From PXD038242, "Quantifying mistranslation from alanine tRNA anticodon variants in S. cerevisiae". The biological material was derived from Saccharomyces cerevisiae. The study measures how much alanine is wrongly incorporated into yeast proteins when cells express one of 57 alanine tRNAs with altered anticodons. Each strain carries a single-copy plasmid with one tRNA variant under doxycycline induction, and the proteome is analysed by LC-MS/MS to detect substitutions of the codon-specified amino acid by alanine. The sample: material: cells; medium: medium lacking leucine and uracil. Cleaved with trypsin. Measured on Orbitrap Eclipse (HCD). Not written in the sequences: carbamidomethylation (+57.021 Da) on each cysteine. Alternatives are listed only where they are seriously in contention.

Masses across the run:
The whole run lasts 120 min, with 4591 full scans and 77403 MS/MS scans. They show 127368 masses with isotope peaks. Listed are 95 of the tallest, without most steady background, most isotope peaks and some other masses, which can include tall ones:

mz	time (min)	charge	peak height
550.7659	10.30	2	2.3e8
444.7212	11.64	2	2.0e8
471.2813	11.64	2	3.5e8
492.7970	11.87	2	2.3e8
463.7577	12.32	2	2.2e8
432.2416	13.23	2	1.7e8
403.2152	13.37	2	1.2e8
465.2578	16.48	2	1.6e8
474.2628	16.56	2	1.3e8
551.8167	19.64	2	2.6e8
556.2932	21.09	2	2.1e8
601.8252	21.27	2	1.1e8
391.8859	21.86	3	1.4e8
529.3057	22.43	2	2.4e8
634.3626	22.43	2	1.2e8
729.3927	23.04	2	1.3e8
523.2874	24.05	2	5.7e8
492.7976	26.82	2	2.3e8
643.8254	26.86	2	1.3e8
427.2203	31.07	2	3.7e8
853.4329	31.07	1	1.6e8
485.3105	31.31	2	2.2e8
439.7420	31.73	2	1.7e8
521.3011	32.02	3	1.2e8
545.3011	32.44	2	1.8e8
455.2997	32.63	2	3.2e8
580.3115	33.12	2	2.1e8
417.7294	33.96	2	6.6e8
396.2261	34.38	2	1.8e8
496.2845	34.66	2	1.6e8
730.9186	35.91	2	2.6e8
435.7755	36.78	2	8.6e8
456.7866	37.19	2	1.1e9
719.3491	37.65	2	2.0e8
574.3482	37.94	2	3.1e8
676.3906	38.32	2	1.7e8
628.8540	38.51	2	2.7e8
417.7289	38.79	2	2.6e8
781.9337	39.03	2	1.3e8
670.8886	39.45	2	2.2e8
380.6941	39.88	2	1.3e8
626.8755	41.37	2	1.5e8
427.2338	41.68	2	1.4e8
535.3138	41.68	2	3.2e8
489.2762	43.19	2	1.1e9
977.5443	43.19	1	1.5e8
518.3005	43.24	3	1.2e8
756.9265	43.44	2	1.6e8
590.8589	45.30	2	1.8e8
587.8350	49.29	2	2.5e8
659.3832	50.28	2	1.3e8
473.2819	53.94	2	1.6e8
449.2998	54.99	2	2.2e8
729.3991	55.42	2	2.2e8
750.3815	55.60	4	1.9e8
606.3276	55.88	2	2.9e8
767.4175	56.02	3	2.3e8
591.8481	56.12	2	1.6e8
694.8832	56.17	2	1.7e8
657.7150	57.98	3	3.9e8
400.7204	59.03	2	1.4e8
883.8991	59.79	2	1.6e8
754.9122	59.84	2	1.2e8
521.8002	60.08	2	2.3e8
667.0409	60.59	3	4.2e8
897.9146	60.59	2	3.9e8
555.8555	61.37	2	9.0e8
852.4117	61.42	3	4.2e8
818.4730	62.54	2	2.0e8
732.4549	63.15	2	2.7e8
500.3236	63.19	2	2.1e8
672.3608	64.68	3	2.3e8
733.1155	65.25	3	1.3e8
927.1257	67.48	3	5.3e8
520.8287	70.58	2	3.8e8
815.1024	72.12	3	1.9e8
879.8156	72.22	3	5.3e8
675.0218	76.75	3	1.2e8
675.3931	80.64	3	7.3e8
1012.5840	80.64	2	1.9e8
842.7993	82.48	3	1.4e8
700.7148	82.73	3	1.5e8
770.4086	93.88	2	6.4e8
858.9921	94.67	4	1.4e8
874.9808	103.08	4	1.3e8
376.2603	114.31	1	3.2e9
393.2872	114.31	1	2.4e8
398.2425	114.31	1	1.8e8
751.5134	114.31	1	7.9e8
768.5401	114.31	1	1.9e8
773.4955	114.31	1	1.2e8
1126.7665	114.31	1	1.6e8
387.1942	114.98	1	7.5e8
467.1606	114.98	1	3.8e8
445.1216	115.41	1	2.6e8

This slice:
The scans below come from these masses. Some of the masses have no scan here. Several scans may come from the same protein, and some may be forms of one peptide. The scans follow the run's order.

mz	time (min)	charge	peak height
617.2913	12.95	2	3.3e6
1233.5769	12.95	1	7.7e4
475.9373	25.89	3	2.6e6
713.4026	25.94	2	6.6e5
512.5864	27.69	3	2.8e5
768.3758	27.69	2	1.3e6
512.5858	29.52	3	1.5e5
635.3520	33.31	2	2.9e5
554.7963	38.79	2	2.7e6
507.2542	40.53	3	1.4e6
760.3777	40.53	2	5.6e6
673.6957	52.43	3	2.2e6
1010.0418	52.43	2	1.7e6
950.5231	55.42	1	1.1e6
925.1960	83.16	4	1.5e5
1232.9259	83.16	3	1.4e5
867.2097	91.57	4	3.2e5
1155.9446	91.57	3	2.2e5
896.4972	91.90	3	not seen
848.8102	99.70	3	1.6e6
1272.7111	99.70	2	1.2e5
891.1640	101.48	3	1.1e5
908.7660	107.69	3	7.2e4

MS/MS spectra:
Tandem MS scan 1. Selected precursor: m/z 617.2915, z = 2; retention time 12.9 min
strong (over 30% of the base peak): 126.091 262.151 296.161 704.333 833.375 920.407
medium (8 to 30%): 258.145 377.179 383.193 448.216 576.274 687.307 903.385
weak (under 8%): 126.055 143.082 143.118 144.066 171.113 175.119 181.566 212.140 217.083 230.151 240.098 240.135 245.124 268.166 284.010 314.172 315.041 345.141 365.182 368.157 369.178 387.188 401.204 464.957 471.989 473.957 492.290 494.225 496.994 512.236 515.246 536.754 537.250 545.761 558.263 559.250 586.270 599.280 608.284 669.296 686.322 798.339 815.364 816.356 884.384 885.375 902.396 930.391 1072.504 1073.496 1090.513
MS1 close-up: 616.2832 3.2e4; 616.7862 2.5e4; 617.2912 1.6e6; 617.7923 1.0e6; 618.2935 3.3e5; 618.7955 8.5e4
Top candidate: [Acetyl]-TK[Acetyl]SEQQADSR 99%
Source protein: Cystathionine beta-synthase (CYS4, P32582)
Peak labels: {"175.119": "y1", "262.151": "y2", "377.179": "y3", "448.216": "y4", "576.274": "y5", "704.333": "y6", "833.375": "y7", "920.407": "y8", "1090.513": "y9", "545.761": "y9 2+", "144.066": "b1", "314.172": "b2", "401.204": "b3", "245.124": "y2-NH3", "558.263": "y5-H2O", "559.250": "y5-NH3", "686.322": "y6-H2O", "687.307": "y6-NH3", "815.364": "y7-H2O", "816.356": "y7-NH3", "902.396": "y8-H2O", "903.385": "y8-NH3", "1072.504": "y9-H2O", "1073.496": "y9-NH3", "536.754": "y9-H2O 2+", "537.250": "y9-NH3 2+", "296.161": "b2-H2O", "383.193": "b3-H2O", "512.236": "b4-H2O", "608.284": "parent-H2O 2+", "217.083": "internal-SE", "230.151": "internal-K[Acetyl]S-CO", "240.135": "internal-K[Acetyl]S-H2O", "258.145": "internal-K[Acetyl]S", "345.141": "internal-SEQ", "369.178": "internal-K[Acetyl]SE-H2O", "387.188": "internal-K[Acetyl]SE", "515.246": "internal-K[Acetyl]SEQ", "126.091": "immonium K(ac)-NH3", "143.118": "immonium K(ac)"}

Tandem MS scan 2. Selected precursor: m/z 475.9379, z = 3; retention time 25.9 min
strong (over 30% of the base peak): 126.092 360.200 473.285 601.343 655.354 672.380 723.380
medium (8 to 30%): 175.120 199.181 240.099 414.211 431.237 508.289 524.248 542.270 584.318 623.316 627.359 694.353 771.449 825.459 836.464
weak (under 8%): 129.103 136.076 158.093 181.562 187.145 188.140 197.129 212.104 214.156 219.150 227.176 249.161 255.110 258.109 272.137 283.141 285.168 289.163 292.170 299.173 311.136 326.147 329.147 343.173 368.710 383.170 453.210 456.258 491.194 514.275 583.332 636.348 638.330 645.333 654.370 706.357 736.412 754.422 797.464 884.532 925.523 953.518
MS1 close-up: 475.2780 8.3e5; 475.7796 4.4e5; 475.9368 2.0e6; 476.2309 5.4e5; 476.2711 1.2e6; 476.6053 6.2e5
Top candidate: RQEQLK[Acetyl]QLANR 99%
Source protein: Zinc finger chaperone ZPR1 (ZPR1, P53303)
Peak labels: {"175.120": "y1", "289.163": "y2", "360.200": "y3", "473.285": "y4", "601.343": "y5", "771.449": "y6", "884.532": "y7", "285.168": "b2", "414.211": "b3", "542.270": "b4", "655.354": "b5", "825.459": "b6", "953.518": "b7", "158.093": "y1-NH3", "272.137": "y2-NH3", "343.173": "y3-NH3", "456.258": "y4-NH3", "584.318": "y5-NH3", "754.422": "y6-NH3", "638.330": "b5-NH3", "514.275": "a4", "627.359": "a5", "797.464": "a6", "925.523": "a7", "240.099": "internal-QE-H2O", "258.109": "internal-QE", "299.173": "internal-K[Acetyl]Q", "126.092": "immonium K(ac)-NH3"}

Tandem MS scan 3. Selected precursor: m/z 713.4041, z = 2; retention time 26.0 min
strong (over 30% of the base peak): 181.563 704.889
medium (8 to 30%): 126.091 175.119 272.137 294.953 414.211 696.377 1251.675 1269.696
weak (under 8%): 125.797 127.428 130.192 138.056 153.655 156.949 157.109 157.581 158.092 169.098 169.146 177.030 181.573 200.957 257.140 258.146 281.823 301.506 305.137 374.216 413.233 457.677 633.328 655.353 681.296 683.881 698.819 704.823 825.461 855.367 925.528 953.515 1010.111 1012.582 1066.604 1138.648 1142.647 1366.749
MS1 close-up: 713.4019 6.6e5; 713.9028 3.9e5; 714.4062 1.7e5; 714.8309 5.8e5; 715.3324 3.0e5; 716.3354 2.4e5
The same neutral mass as scan 2, at another charge and at about the same time. Recurring here: that scan's b3, b5, b6, b7 and y1.
Top candidate: RQEQLK[Acetyl]QLANR 99%
Source protein: Zinc finger chaperone ZPR1 (ZPR1, P53303)
Peak labels: {"175.119": "y1", "1269.696": "y10", "414.211": "b3", "655.353": "b5", "825.461": "b6", "413.233": "b6 2+", "953.515": "b7", "1066.604": "b8", "1251.675": "b10", "157.109": "y1-H2O", "158.092": "y1-NH3", "272.137": "y2-NH3", "925.528": "a7", "704.889": "parent-NH3 2+", "126.091": "immonium K(ac)-NH3"}

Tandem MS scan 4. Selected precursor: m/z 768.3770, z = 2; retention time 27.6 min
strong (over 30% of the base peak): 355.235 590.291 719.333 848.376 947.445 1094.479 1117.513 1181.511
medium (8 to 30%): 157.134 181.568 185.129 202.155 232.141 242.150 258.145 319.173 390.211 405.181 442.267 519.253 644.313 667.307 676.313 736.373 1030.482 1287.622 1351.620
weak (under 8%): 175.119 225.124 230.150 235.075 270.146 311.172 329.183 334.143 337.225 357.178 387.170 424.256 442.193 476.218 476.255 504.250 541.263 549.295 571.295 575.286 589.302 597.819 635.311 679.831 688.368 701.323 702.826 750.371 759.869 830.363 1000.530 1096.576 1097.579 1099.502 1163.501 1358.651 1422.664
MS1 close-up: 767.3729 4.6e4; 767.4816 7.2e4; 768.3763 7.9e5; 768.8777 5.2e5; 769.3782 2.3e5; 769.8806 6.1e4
Top candidate: IAK[Acetyl]SM[Oxidation]VEEAEASGR 99%
Source protein: Cystathionine beta-synthase (CYS4, P32582)
Peak labels: {"175.119": "y1", "232.141": "y2", "319.173": "y3", "390.211": "y4", "519.253": "y5", "590.291": "y6", "719.333": "y7", "848.376": "y8", "947.445": "y9", "1094.479": "y10", "1181.511": "y11", "1351.620": "y12", "676.313": "y12 2+", "1422.664": "y13", "185.129": "b2", "355.235": "b3", "442.267": "b4", "589.302": "b5", "688.368": "b6", "701.323": "y7-H2O", "830.363": "y8-H2O", "1030.482": "y10-CH4SO", "1117.513": "y11-CH4SO", "1163.501": "y11-H2O", "1287.622": "y12-CH4SO", "644.313": "y12-CH4SO 2+", "667.307": "y12-H2O 2+", "1358.651": "y13-CH4SO", "702.826": "y13-H2O 2+", "337.225": "b3-H2O", "424.256": "b4-H2O", "571.295": "b5-H2O", "157.134": "a2", "736.373": "parent-CH4SO 2+", "230.150": "internal-K[Acetyl]S-CO", "235.075": "internal-SM[Oxidation]", "242.150": "internal-AK[Acetyl]", "258.145": "internal-K[Acetyl]S", "311.172": "internal-AK[Acetyl]S-H2O", "329.183": "internal-AK[Acetyl]S", "334.143": "internal-SM[Oxidation]V", "387.170": "internal-K[Acetyl]SM[Oxidation]-H2O", "405.181": "internal-K[Acetyl]SM[Oxidation]", "476.218": "internal-AK[Acetyl]SM[Oxidation]", "504.250": "internal-K[Acetyl]SM[Oxidation]V"}

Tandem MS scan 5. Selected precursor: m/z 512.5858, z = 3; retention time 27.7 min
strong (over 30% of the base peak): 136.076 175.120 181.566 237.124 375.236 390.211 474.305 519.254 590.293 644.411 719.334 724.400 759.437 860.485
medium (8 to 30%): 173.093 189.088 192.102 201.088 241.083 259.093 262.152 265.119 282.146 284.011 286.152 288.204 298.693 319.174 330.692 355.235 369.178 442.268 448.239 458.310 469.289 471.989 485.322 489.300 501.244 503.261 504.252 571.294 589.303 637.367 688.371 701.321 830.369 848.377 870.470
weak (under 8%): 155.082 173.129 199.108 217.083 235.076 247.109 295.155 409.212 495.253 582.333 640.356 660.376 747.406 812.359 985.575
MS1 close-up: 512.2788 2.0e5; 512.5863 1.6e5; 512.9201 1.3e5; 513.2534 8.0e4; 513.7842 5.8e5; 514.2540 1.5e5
The same neutral mass as scan 4, at another charge and at about the same time. Shared peaks include scan 4's b6, y1, y3, y4, y5, y6, y7 and y8.
Top candidate: IAK[Acetyl]SM[Oxidation]VEEAEASGR 75%; alternatively [Acetyl]-IAKSM[Oxidation]VEEAEASGR 25%
The peaks do not settle the modification site.
Source protein: Cystathionine beta-synthase (CYS4, P32582)
Peak labels, taking the likeliest candidate: {"175.120": "y1", "319.174": "y3", "390.211": "y4", "519.254": "y5", "590.293": "y6", "719.334": "y7", "848.377": "y8", "355.235": "b3", "442.268": "b4", "589.303": "b5", "295.155": "b5 2+", "688.371": "b6", "409.212": "b7 2+", "501.244": "y5-H2O", "701.321": "y7-H2O", "830.369": "y8-H2O", "571.294": "b5-H2O", "286.152": "b5-H2O 2+", "660.376": "a6", "504.252": "internal-K[Acetyl]SM[Oxidation]V"}

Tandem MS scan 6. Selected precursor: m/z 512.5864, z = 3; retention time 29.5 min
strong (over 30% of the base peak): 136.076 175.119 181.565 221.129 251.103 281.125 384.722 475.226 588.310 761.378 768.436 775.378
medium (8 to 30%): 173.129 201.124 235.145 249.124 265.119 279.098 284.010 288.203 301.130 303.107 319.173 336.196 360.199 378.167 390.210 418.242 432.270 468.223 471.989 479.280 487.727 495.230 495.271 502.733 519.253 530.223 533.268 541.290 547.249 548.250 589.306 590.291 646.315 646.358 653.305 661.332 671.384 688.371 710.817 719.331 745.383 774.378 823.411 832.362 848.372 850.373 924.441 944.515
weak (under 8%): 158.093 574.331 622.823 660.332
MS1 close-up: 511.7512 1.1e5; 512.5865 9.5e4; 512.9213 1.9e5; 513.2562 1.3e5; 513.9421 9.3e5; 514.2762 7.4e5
Same neutral mass as scan 4, at another charge, but 2 min later. The peaks in common include scan 4's b6, y1, y3, y4, y5, y6, y7 and y8.
Top candidate: IAK[Acetyl]SM[Oxidation]VEEAEASGR 80%; alternatively [Acetyl]-IAKSM[Oxidation]VEEAEASGR 10%
The peaks do not settle the modification site.
Source protein: Cystathionine beta-synthase (CYS4, P32582)
Peak labels, taking the likeliest candidate: {"175.119": "y1", "319.173": "y3", "390.210": "y4", "519.253": "y5", "590.291": "y6", "719.331": "y7", "848.372": "y8", "589.306": "b5", "688.371": "b6", "158.093": "y1-NH3"}

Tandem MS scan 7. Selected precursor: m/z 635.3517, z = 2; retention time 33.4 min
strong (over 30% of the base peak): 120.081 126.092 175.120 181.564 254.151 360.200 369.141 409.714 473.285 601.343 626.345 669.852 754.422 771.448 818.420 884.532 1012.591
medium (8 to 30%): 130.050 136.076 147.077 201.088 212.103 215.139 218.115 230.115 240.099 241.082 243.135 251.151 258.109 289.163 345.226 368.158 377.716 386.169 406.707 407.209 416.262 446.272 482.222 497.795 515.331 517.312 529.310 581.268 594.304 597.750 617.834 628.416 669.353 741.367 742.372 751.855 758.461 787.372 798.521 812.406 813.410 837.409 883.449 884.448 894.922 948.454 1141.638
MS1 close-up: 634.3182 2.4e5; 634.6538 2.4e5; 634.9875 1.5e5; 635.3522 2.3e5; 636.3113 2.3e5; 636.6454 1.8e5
Relative to scan 2, the neutral mass is about 156.10 Da lighter. Recurring here: that scan's y1, y2, y3, y4, y5, y6 and y7. Shifted by that mass: that scan's b3 to 258.109 (b2 here), b4 to 386.169 (b3 here), b6 to 669.353 (b5 here).
Top candidate: QEQLK[Acetyl]QLANR 99%
Source protein: Zinc finger chaperone ZPR1 (ZPR1, P53303)
Peak labels: {"175.120": "y1", "289.163": "y2", "360.200": "y3", "473.285": "y4", "601.343": "y5", "771.448": "y6", "884.532": "y7", "1012.591": "y8", "1141.638": "y9", "258.109": "b2", "386.169": "b3", "669.353": "b5", "754.422": "y6-NH3", "377.716": "y6-NH3 2+", "240.099": "b2-H2O", "241.082": "b2-NH3", "368.158": "b3-H2O", "369.141": "b3-NH3", "482.222": "b4-NH3", "230.115": "a2", "626.345": "parent-H2O 2+", "126.092": "immonium K(ac)-NH3"}

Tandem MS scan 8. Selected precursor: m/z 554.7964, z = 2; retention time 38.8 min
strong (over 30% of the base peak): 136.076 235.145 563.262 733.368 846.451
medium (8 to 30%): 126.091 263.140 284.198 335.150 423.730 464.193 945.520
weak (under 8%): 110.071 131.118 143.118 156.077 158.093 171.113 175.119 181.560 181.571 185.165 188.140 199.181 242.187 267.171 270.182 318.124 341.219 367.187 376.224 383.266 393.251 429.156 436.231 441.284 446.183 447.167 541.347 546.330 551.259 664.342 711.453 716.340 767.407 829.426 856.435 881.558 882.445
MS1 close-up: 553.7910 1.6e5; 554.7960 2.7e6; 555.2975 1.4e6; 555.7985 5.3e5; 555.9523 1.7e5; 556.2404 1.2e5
Top candidate: YVLK[Acetyl]VECR 99%
Source protein: Zinc finger chaperone ZPR1 (ZPR1, P53303)
Peak labels: {"175.119": "y1", "335.150": "y2", "464.193": "y3", "563.262": "y4", "733.368": "y5", "367.187": "y5 2+", "846.451": "y6", "423.730": "y6 2+", "945.520": "y7", "263.140": "b2", "376.224": "b3", "546.330": "b4", "158.093": "y1-NH3", "318.124": "y2-NH3", "446.183": "y3-H2O", "447.167": "y3-NH3", "716.340": "y5-NH3", "829.426": "y6-NH3", "235.145": "a2", "242.187": "internal-K[Acetyl]V-CO", "270.182": "internal-K[Acetyl]V", "284.198": "internal-LK[Acetyl]", "383.266": "internal-VLK[Acetyl]", "126.091": "immonium K(ac)-NH3", "136.076": "immonium Y", "143.118": "immonium K(ac)"}

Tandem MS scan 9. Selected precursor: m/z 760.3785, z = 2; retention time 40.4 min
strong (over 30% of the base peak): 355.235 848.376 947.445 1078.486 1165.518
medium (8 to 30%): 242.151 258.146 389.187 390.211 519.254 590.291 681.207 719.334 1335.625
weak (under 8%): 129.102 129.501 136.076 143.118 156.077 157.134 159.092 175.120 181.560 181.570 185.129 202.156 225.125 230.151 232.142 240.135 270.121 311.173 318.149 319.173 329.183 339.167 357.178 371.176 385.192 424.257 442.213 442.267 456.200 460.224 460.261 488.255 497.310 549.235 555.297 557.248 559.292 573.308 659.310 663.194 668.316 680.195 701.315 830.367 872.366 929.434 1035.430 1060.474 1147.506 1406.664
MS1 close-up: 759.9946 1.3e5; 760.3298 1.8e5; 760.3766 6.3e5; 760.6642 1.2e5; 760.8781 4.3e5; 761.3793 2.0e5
Against scan 4, this peptide measures about 16.00 Da lighter. Shared peaks include scan 4's y2, y3, y4, y5, y6, y7, y8 and y9. Moved by the same mass, divided by the ion's charge: scan 4's b5 to 573.308, y10 to 1078.486, y11 to 1165.518, y12 to 1335.625, y12 2+ to 668.316.
Top candidate: IAK[Acetyl]SMVEEAEASGR 99%
Source protein: Cystathionine beta-synthase (CYS4, P32582)
Peak labels: {"175.120": "y1", "232.142": "y2", "319.173": "y3", "390.211": "y4", "519.254": "y5", "590.291": "y6", "719.334": "y7", "848.376": "y8", "947.445": "y9", "1078.486": "y10", "1165.518": "y11", "1335.625": "y12", "668.316": "y12 2+", "1406.664": "y13", "185.129": "b2", "355.235": "b3", "442.267": "b4", "573.308": "b5", "830.367": "y8-H2O", "929.434": "y9-H2O", "1060.474": "y10-H2O", "1147.506": "y11-H2O", "659.310": "y12-H2O 2+", "424.257": "b4-H2O", "555.297": "b5-H2O", "157.134": "a2", "230.151": "internal-K[Acetyl]S-CO", "240.135": "internal-K[Acetyl]S-H2O", "242.151": "internal-AK[Acetyl]", "258.146": "internal-K[Acetyl]S", "311.173": "internal-AK[Acetyl]S-H2O", "318.149": "internal-SMV", "329.183": "internal-AK[Acetyl]S", "371.176": "internal-K[Acetyl]SM-H2O", "389.187": "internal-K[Acetyl]SM", "460.224": "internal-AK[Acetyl]SM", "488.255": "internal-K[Acetyl]SMV", "143.118": "immonium K(ac)"}

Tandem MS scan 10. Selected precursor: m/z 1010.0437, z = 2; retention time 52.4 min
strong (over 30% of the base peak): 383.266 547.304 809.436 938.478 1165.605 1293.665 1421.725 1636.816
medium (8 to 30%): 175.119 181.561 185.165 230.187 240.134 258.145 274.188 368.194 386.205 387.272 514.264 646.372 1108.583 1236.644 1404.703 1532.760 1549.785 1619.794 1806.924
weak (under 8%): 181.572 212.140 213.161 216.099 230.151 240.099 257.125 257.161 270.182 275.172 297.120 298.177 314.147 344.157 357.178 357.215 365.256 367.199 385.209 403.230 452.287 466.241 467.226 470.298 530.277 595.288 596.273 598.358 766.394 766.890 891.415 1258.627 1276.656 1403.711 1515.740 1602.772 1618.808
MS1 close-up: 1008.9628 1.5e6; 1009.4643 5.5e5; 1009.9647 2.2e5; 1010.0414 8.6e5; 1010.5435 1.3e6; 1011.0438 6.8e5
Top candidate: LVK[Acetyl]SQQGAGK[Acetyl]EYVCIVR 90%
Source protein: H/ACA ribonucleoprotein complex subunit CBF5 (CBF5, P33322)
Peak labels: {"175.119": "y1", "274.188": "y2", "387.272": "y3", "547.304": "y4", "646.372": "y5", "809.436": "y6", "938.478": "y7", "1108.583": "y8", "1165.605": "y9", "1236.644": "y10", "1293.665": "y11", "1421.725": "y12", "1549.785": "y13", "1636.816": "y14", "1806.924": "y15", "213.161": "b2", "383.266": "b3", "470.298": "b4", "598.358": "b5", "257.161": "y2-NH3", "530.277": "y4-NH3", "1403.711": "y12-H2O", "1404.703": "y12-NH3", "1532.760": "y13-NH3", "1618.808": "y14-H2O", "1619.794": "y14-NH3", "365.256": "b3-H2O", "452.287": "b4-H2O", "185.165": "a2", "216.099": "internal-SQ", "230.151": "internal-K[Acetyl]S-CO", "240.134": "internal-K[Acetyl]S-H2O", "257.125": "internal-QQ", "258.145": "internal-K[Acetyl]S", "270.182": "internal-VK[Acetyl]", "314.147": "internal-QQG", "344.157": "internal-SQQ", "357.178": "internal-GK[Acetyl]E", "357.215": "internal-VK[Acetyl]S", "368.194": "internal-K[Acetyl]SQ-H2O", "386.205": "internal-K[Acetyl]SQ", "514.264": "internal-K[Acetyl]SQQ"}

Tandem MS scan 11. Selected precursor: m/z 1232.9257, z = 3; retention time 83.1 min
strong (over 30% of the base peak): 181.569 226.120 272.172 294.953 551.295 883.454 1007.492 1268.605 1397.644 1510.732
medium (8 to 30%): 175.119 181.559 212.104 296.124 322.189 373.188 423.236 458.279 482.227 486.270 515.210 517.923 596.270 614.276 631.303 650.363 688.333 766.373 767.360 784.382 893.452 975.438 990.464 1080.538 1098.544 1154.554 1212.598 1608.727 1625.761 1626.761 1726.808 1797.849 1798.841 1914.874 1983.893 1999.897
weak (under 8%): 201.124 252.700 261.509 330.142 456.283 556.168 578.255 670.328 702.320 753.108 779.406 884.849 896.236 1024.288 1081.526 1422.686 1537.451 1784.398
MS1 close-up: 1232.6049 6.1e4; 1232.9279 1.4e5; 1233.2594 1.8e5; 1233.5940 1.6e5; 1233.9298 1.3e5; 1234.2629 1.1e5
Top candidate: NPSESVK[Acetyl]VGSANPQFLSDATDIENFNNEVQTFR 99%
Source protein: Zinc finger chaperone ZPR1 (ZPR1, P53303)
Peak labels: {"175.119": "y1", "322.189": "y2", "423.236": "y3", "551.295": "y4", "650.363": "y5", "779.406": "y6", "893.452": "y7", "1007.492": "y8", "1154.554": "y9", "1268.605": "y10", "1397.644": "y11", "1510.732": "y12", "1625.761": "y13", "1726.808": "y14", "1797.849": "y15", "1999.897": "y17", "212.104": "b2", "515.210": "b5", "614.276": "b6", "784.382": "b7", "883.454": "b8", "1098.544": "b11", "1212.598": "b12", "990.464": "y8-NH3", "1608.727": "y13-NH3", "596.270": "b6-H2O", "766.373": "b7-H2O", "767.360": "b7-NH3", "1080.538": "b11-H2O", "1081.526": "b11-NH3", "201.124": "internal-LS", "226.120": "internal-PQ", "330.142": "internal-GSAN", "373.188": "internal-PQF", "456.283": "internal-SVK[Acetyl]V", "486.270": "internal-PQFL", "688.333": "internal-PQFLSD", "1626.761": "y13 M+1", "1798.841": "y15 M+1"}

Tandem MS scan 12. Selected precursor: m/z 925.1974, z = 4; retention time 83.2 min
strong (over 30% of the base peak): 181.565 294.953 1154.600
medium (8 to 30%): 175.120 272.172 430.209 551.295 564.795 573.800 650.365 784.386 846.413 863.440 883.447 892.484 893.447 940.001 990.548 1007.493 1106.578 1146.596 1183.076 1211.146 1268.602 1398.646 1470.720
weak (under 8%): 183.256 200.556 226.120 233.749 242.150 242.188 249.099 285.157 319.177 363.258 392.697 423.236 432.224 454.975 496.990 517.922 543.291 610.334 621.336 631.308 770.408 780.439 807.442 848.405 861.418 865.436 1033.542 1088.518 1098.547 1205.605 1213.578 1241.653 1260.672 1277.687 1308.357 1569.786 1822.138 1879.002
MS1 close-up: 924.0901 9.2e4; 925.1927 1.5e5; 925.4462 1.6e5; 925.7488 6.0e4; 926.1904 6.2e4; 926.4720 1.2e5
Top candidate: NPSESVK[Acetyl]VGSANPQFLSDATDIENFNNEVQTFR selected as M+1 85%
Source protein: Zinc finger chaperone ZPR1 (ZPR1, P53303)
Peak labels: {"175.120": "y1", "423.236": "y3", "551.295": "y4", "650.365": "y5", "893.447": "y7", "1007.493": "y8", "1268.602": "y10", "784.386": "b7", "392.697": "b7 2+", "883.447": "b8", "1098.547": "b11", "1398.646": "y25-H2O 2+", "865.436": "b8-H2O"}

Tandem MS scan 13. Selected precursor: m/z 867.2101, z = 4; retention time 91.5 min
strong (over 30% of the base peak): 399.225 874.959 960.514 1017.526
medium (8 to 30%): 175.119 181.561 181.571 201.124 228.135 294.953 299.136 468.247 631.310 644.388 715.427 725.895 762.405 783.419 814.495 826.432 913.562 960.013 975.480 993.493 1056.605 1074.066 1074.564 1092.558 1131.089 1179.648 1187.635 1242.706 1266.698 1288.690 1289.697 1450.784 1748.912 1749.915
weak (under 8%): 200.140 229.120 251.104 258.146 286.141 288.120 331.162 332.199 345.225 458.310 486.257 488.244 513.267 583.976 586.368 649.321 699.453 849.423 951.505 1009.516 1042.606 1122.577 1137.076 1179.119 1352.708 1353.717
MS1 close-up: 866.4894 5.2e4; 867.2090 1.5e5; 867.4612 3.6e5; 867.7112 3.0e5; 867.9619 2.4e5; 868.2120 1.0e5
Top candidate: DLK[Acetyl]SYISSGVINLDK[Acetyl]PSNPSSHEVVAWIK[Acetyl]R 90%
Source protein: H/ACA ribonucleoprotein complex subunit CBF5 (CBF5, P33322)
Peak labels: {"175.119": "y1", "345.225": "y2", "458.310": "y3", "644.388": "y4", "715.427": "y5", "814.495": "y6", "913.562": "y7", "1042.606": "y8", "1266.698": "y10", "1450.784": "y12", "725.895": "y12 2+", "826.432": "y14 2+", "1748.912": "y15", "874.959": "y15 2+", "960.013": "y16 2+", "1017.526": "y17 2+", "1074.066": "y18 2+", "1131.089": "y19 2+", "1187.635": "y20 2+", "1352.708": "y24 2+", "229.120": "b2", "399.225": "b3", "486.257": "b4", "649.321": "b5", "762.405": "b6", "993.493": "b9", "1092.558": "b10", "951.505": "b17 2+", "1122.577": "y19-NH3 2+", "1179.119": "y20-NH3 2+", "468.247": "b4-H2O", "631.310": "b5-H2O", "975.480": "b9-H2O", "488.244": "b9-H2O 2+", "201.124": "a2", "200.140": "internal-IN-CO", "228.135": "internal-IN", "251.104": "internal-SY", "258.146": "internal-K[Acetyl]S", "286.141": "internal-DK[Acetyl]", "299.136": "internal-PSN", "331.162": "internal-SSGV", "513.267": "internal-NLDK[Acetyl]", "960.514": "y16 2+ M+1", "1074.564": "y18 2+ M+1", "1749.915": "y15 M+1"}

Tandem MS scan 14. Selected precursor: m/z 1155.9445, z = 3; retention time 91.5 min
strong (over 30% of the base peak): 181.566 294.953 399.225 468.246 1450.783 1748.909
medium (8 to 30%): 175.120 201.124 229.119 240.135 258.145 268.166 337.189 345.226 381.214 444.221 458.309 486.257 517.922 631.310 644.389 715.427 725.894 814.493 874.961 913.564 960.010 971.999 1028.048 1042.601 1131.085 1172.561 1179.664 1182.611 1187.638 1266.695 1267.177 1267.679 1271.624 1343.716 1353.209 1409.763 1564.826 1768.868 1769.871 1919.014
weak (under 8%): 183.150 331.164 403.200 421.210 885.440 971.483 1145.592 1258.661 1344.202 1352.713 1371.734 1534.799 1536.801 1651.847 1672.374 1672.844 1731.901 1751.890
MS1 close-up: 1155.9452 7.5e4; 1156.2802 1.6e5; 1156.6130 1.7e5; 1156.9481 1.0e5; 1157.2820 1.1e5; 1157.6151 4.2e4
Same neutral mass as scan 13, in a different charge state and at about the same time. Shared peaks include scan 13's y12, y12 2+, y15, y15 2+, y16 2+, y19 2+, y20 2+ and y24 2+.
Top candidate: DLK[Acetyl]SYISSGVINLDK[Acetyl]PSNPSSHEVVAWIK[Acetyl]R 90%
Source protein: H/ACA ribonucleoprotein complex subunit CBF5 (CBF5, P33322)
Peak labels: {"175.120": "y1", "345.226": "y2", "458.309": "y3", "644.389": "y4", "715.427": "y5", "814.493": "y6", "913.564": "y7", "1042.601": "y8", "1179.664": "y9", "1266.695": "y10", "1450.783": "y12", "725.894": "y12 2+", "1564.826": "y13", "1651.847": "y14", "1748.909": "y15", "874.961": "y15 2+", "1919.014": "y16", "960.010": "y16 2+", "1131.085": "y19 2+", "1187.638": "y20 2+", "1352.713": "y24 2+", "229.119": "b2", "399.225": "b3", "486.257": "b4", "1731.901": "y15-NH3", "1343.716": "y24-H2O 2+", "1344.202": "y24-NH3 2+", "381.214": "b3-H2O", "468.246": "b4-H2O", "631.310": "b5-H2O", "201.124": "a2", "240.135": "internal-K[Acetyl]S-H2O", "258.145": "internal-K[Acetyl]S", "268.166": "internal-K[Acetyl]P", "331.164": "internal-SSGV", "403.200": "internal-K[Acetyl]SY-H2O", "421.210": "internal-K[Acetyl]SY", "1353.209": "y24 2+ M+1"}

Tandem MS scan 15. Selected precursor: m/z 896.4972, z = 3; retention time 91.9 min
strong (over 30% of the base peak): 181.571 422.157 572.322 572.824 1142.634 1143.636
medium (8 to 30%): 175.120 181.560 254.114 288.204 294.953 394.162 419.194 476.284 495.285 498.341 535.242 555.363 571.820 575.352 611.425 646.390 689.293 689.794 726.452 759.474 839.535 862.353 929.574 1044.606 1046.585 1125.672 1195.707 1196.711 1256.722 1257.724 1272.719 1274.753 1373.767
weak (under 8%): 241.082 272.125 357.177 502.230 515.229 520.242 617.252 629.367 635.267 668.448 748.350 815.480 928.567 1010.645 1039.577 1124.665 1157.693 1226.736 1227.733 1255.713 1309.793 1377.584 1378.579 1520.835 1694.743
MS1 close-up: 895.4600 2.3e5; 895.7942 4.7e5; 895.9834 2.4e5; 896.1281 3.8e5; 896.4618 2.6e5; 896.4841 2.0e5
Top candidate: IVVK[Acetyl]DSAVNAVCYGAK[Acetyl]LM[Oxidation]IPGLLR 35%
Source protein: H/ACA ribonucleoprotein complex subunit CBF5 (CBF5, P33322), if the peptide is right
Peak labels: {"175.120": "y1", "288.204": "y2", "555.363": "y5", "668.448": "y6", "815.480": "y7", "928.567": "y8", "1226.736": "y11", "1039.577": "b10", "1227.733": "y11 M+1"}

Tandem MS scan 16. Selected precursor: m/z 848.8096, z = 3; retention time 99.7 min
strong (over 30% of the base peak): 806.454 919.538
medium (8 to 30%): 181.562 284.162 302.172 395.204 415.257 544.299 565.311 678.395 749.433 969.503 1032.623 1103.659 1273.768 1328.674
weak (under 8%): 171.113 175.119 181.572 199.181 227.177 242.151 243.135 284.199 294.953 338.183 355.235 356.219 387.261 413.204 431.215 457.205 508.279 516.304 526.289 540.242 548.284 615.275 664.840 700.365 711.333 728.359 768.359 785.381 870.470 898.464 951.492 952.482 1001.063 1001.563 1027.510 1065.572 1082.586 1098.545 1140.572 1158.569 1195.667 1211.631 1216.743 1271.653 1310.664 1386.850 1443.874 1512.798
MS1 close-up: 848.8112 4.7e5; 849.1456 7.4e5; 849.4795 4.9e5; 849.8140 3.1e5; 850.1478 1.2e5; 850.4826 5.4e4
Top candidate: STLIEPTSGNTGIGLALIGAIK[Acetyl]GYR 99%
Source protein: Cystathionine beta-synthase (CYS4, P32582)
Peak labels: {"175.119": "y1", "338.183": "y2", "395.204": "y3", "565.311": "y4", "678.395": "y5", "749.433": "y6", "806.454": "y7", "919.538": "y8", "1032.623": "y9", "1103.659": "y10", "1216.743": "y11", "1273.768": "y12", "1386.850": "y13", "1443.874": "y14", "1001.063": "y20 2+", "302.172": "b3", "415.257": "b4", "544.299": "b5", "1158.569": "b12", "1271.653": "b13", "1328.674": "b14", "1512.798": "b16", "548.284": "y4-NH3", "284.162": "b3-H2O", "526.289": "b5-H2O", "1310.664": "b14-H2O", "387.261": "a4", "516.304": "a5", "171.113": "internal-GI", "199.181": "internal-LI-CO", "227.177": "internal-LI", "242.151": "internal-GLA", "243.135": "internal-IE", "284.199": "internal-IK[Acetyl]", "355.235": "internal-AIK[Acetyl]", "356.219": "internal-LIE", "457.205": "internal-PTSGN", "1001.563": "y20 2+ M+1"}

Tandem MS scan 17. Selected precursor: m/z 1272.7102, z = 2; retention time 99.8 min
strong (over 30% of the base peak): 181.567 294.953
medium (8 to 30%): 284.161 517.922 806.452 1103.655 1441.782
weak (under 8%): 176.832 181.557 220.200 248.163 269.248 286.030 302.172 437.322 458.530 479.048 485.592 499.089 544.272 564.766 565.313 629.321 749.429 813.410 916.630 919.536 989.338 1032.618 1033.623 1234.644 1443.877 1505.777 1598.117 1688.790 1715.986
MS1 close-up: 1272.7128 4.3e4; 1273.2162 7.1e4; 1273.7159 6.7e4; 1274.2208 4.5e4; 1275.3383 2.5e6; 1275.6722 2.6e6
Same neutral mass as scan 16, in a different charge state and at about the same time. Recurring here: that scan's b3, y4, y6, y7, y8, y9, y10 and y14.
Top candidate: STLIEPTSGNTGIGLALIGAIK[Acetyl]GYR 90%
Source protein: Cystathionine beta-synthase (CYS4, P32582)
Peak labels: {"565.313": "y4", "749.429": "y6", "806.452": "y7", "919.536": "y8", "1032.618": "y9", "1103.655": "y10", "1443.877": "y14", "1715.986": "y17", "302.172": "b3", "1441.782": "b15", "284.161": "b3-H2O", "1033.623": "y9 M+1"}

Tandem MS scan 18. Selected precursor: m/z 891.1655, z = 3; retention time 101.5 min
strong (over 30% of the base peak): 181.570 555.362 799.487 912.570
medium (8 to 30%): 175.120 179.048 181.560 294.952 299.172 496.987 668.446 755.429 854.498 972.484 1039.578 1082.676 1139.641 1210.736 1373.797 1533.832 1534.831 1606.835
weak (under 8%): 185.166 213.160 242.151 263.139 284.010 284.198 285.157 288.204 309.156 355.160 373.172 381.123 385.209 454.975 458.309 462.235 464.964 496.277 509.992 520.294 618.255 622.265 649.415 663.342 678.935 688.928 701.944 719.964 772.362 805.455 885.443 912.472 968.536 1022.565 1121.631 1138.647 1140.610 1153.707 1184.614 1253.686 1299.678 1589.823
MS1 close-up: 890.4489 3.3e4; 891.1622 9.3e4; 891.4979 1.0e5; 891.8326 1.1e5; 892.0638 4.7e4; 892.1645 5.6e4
Top candidate: IVVK[Acetyl]DSAVNAVCYGAK[Acetyl]LMIPGLLR 75%
Source protein: H/ACA ribonucleoprotein complex subunit CBF5 (CBF5, P33322), if the peptide is right
Peak labels: {"175.120": "y1", "288.204": "y2", "458.309": "y4", "555.362": "y5", "668.446": "y6", "799.487": "y7", "912.570": "y8", "1082.676": "y9", "1153.707": "y10", "1210.736": "y11", "1373.797": "y12", "1533.832": "y13", "213.160": "b2", "755.429": "b7", "854.498": "b8", "968.536": "b9", "1039.578": "b10", "520.294": "b10 2+", "1138.647": "b11", "1121.631": "b11-NH3", "185.166": "a2", "242.151": "internal-AK[Acetyl]", "284.198": "internal-K[Acetyl]L", "285.157": "internal-AVN", "299.172": "internal-GAK[Acetyl]", "355.160": "internal-K[Acetyl]DS-H2O", "373.172": "internal-K[Acetyl]DS", "381.123": "internal-CYG", "385.209": "internal-VK[Acetyl]D", "462.235": "internal-YGAK[Acetyl]", "1139.641": "b11 M+1", "1534.831": "y13 M+1"}

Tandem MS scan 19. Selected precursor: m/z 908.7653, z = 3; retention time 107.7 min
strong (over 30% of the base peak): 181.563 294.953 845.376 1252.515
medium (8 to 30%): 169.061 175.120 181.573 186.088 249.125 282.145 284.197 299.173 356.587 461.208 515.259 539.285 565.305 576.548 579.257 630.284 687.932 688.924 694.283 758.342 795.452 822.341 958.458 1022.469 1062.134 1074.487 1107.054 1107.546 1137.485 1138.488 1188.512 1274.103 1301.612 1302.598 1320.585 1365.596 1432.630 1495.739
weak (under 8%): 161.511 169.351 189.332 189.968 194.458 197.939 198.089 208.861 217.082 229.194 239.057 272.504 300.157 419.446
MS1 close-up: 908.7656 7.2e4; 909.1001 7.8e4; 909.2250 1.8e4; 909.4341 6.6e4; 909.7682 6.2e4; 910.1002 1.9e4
Top candidate: GQLTTVEGLLSEMIDDLSQDQEM[Oxidation]R 90%
Source protein: Zinc finger chaperone ZPR1 (ZPR1, P53303)
Peak labels: {"175.120": "y1", "579.257": "y4", "694.283": "y5", "822.341": "y6", "1022.469": "y8", "1137.485": "y9", "1252.515": "y10", "1365.596": "y11", "186.088": "b2", "299.173": "b3", "515.259": "y4-CH4SO", "630.284": "y5-CH4SO", "758.342": "y6-CH4SO", "845.376": "y7-CH4SO", "958.458": "y8-CH4SO", "1188.512": "y10-CH4SO", "169.061": "b2-NH3", "282.145": "b3-NH3", "284.197": "internal-GLL", "300.157": "internal-EGL", "461.208": "internal-LSEM", "1138.488": "y9 M+1"}

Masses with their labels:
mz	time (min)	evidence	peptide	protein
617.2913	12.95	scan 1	[Acetyl]-TK[Acetyl]SEQQADSR	CYS4
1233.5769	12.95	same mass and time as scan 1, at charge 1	[Acetyl]-TK[Acetyl]SEQQADSR	CYS4
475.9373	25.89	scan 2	RQEQLK[Acetyl]QLANR	ZPR1
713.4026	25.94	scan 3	RQEQLK[Acetyl]QLANR	ZPR1
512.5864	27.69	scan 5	IAK[Acetyl]SM[Oxidation]VEEAEASGR (site uncertain)	CYS4
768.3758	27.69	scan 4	IAK[Acetyl]SM[Oxidation]VEEAEASGR	CYS4
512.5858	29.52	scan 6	IAK[Acetyl]SM[Oxidation]VEEAEASGR (site uncertain)	CYS4
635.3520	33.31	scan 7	QEQLK[Acetyl]QLANR	ZPR1
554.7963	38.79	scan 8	YVLK[Acetyl]VECR	ZPR1
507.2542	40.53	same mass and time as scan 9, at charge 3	IAK[Acetyl]SMVEEAEASGR	CYS4
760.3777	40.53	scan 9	IAK[Acetyl]SMVEEAEASGR	CYS4
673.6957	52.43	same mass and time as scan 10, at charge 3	LVK[Acetyl]SQQGAGK[Acetyl]EYVCIVR	CBF5
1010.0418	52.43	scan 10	LVK[Acetyl]SQQGAGK[Acetyl]EYVCIVR	CBF5
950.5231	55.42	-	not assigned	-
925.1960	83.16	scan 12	NPSESVK[Acetyl]VGSANPQFLSDATDIENFNNEVQTFR selected as M+1	ZPR1
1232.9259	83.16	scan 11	NPSESVK[Acetyl]VGSANPQFLSDATDIENFNNEVQTFR	ZPR1
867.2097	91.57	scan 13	DLK[Acetyl]SYISSGVINLDK[Acetyl]PSNPSSHEVVAWIK[Acetyl]R	CBF5
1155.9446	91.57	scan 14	DLK[Acetyl]SYISSGVINLDK[Acetyl]PSNPSSHEVVAWIK[Acetyl]R	CBF5
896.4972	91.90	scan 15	IVVK[Acetyl]DSAVNAVCYGAK[Acetyl]LM[Oxidation]IPGLLR (only a guess)	CBF5, if the peptide is right
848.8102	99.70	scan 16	STLIEPTSGNTGIGLALIGAIK[Acetyl]GYR	CYS4
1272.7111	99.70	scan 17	STLIEPTSGNTGIGLALIGAIK[Acetyl]GYR	CYS4
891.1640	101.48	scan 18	IVVK[Acetyl]DSAVNAVCYGAK[Acetyl]LMIPGLLR (uncertain)	CBF5, if the peptide is right
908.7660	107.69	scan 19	GQLTTVEGLLSEMIDDLSQDQEM[Oxidation]R	ZPR1

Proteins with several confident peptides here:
- Scans 1, 4, 5, 6, 9, 16 and 17: 3 peptides of Cystathionine beta-synthase (CYS4, P32582). These scans cover residues 2-11, 56-69 and 75-99 of its 507 residues.
- Scans 2, 3, 7, 8, 11, 12 and 19: 5 peptides of Zinc finger chaperone ZPR1 (ZPR1, P53303). These scans cover residues 106-113, 142-165, 247-257 and 260-292 of its 486 residues.
- Scans 10, 13 and 14: 2 peptides of H/ACA ribonucleoprotein complex subunit CBF5 (CBF5, P33322). These scans cover residues 52-81 and 112-128 of its 483 residues. Scans 15 and 18 may belong here too.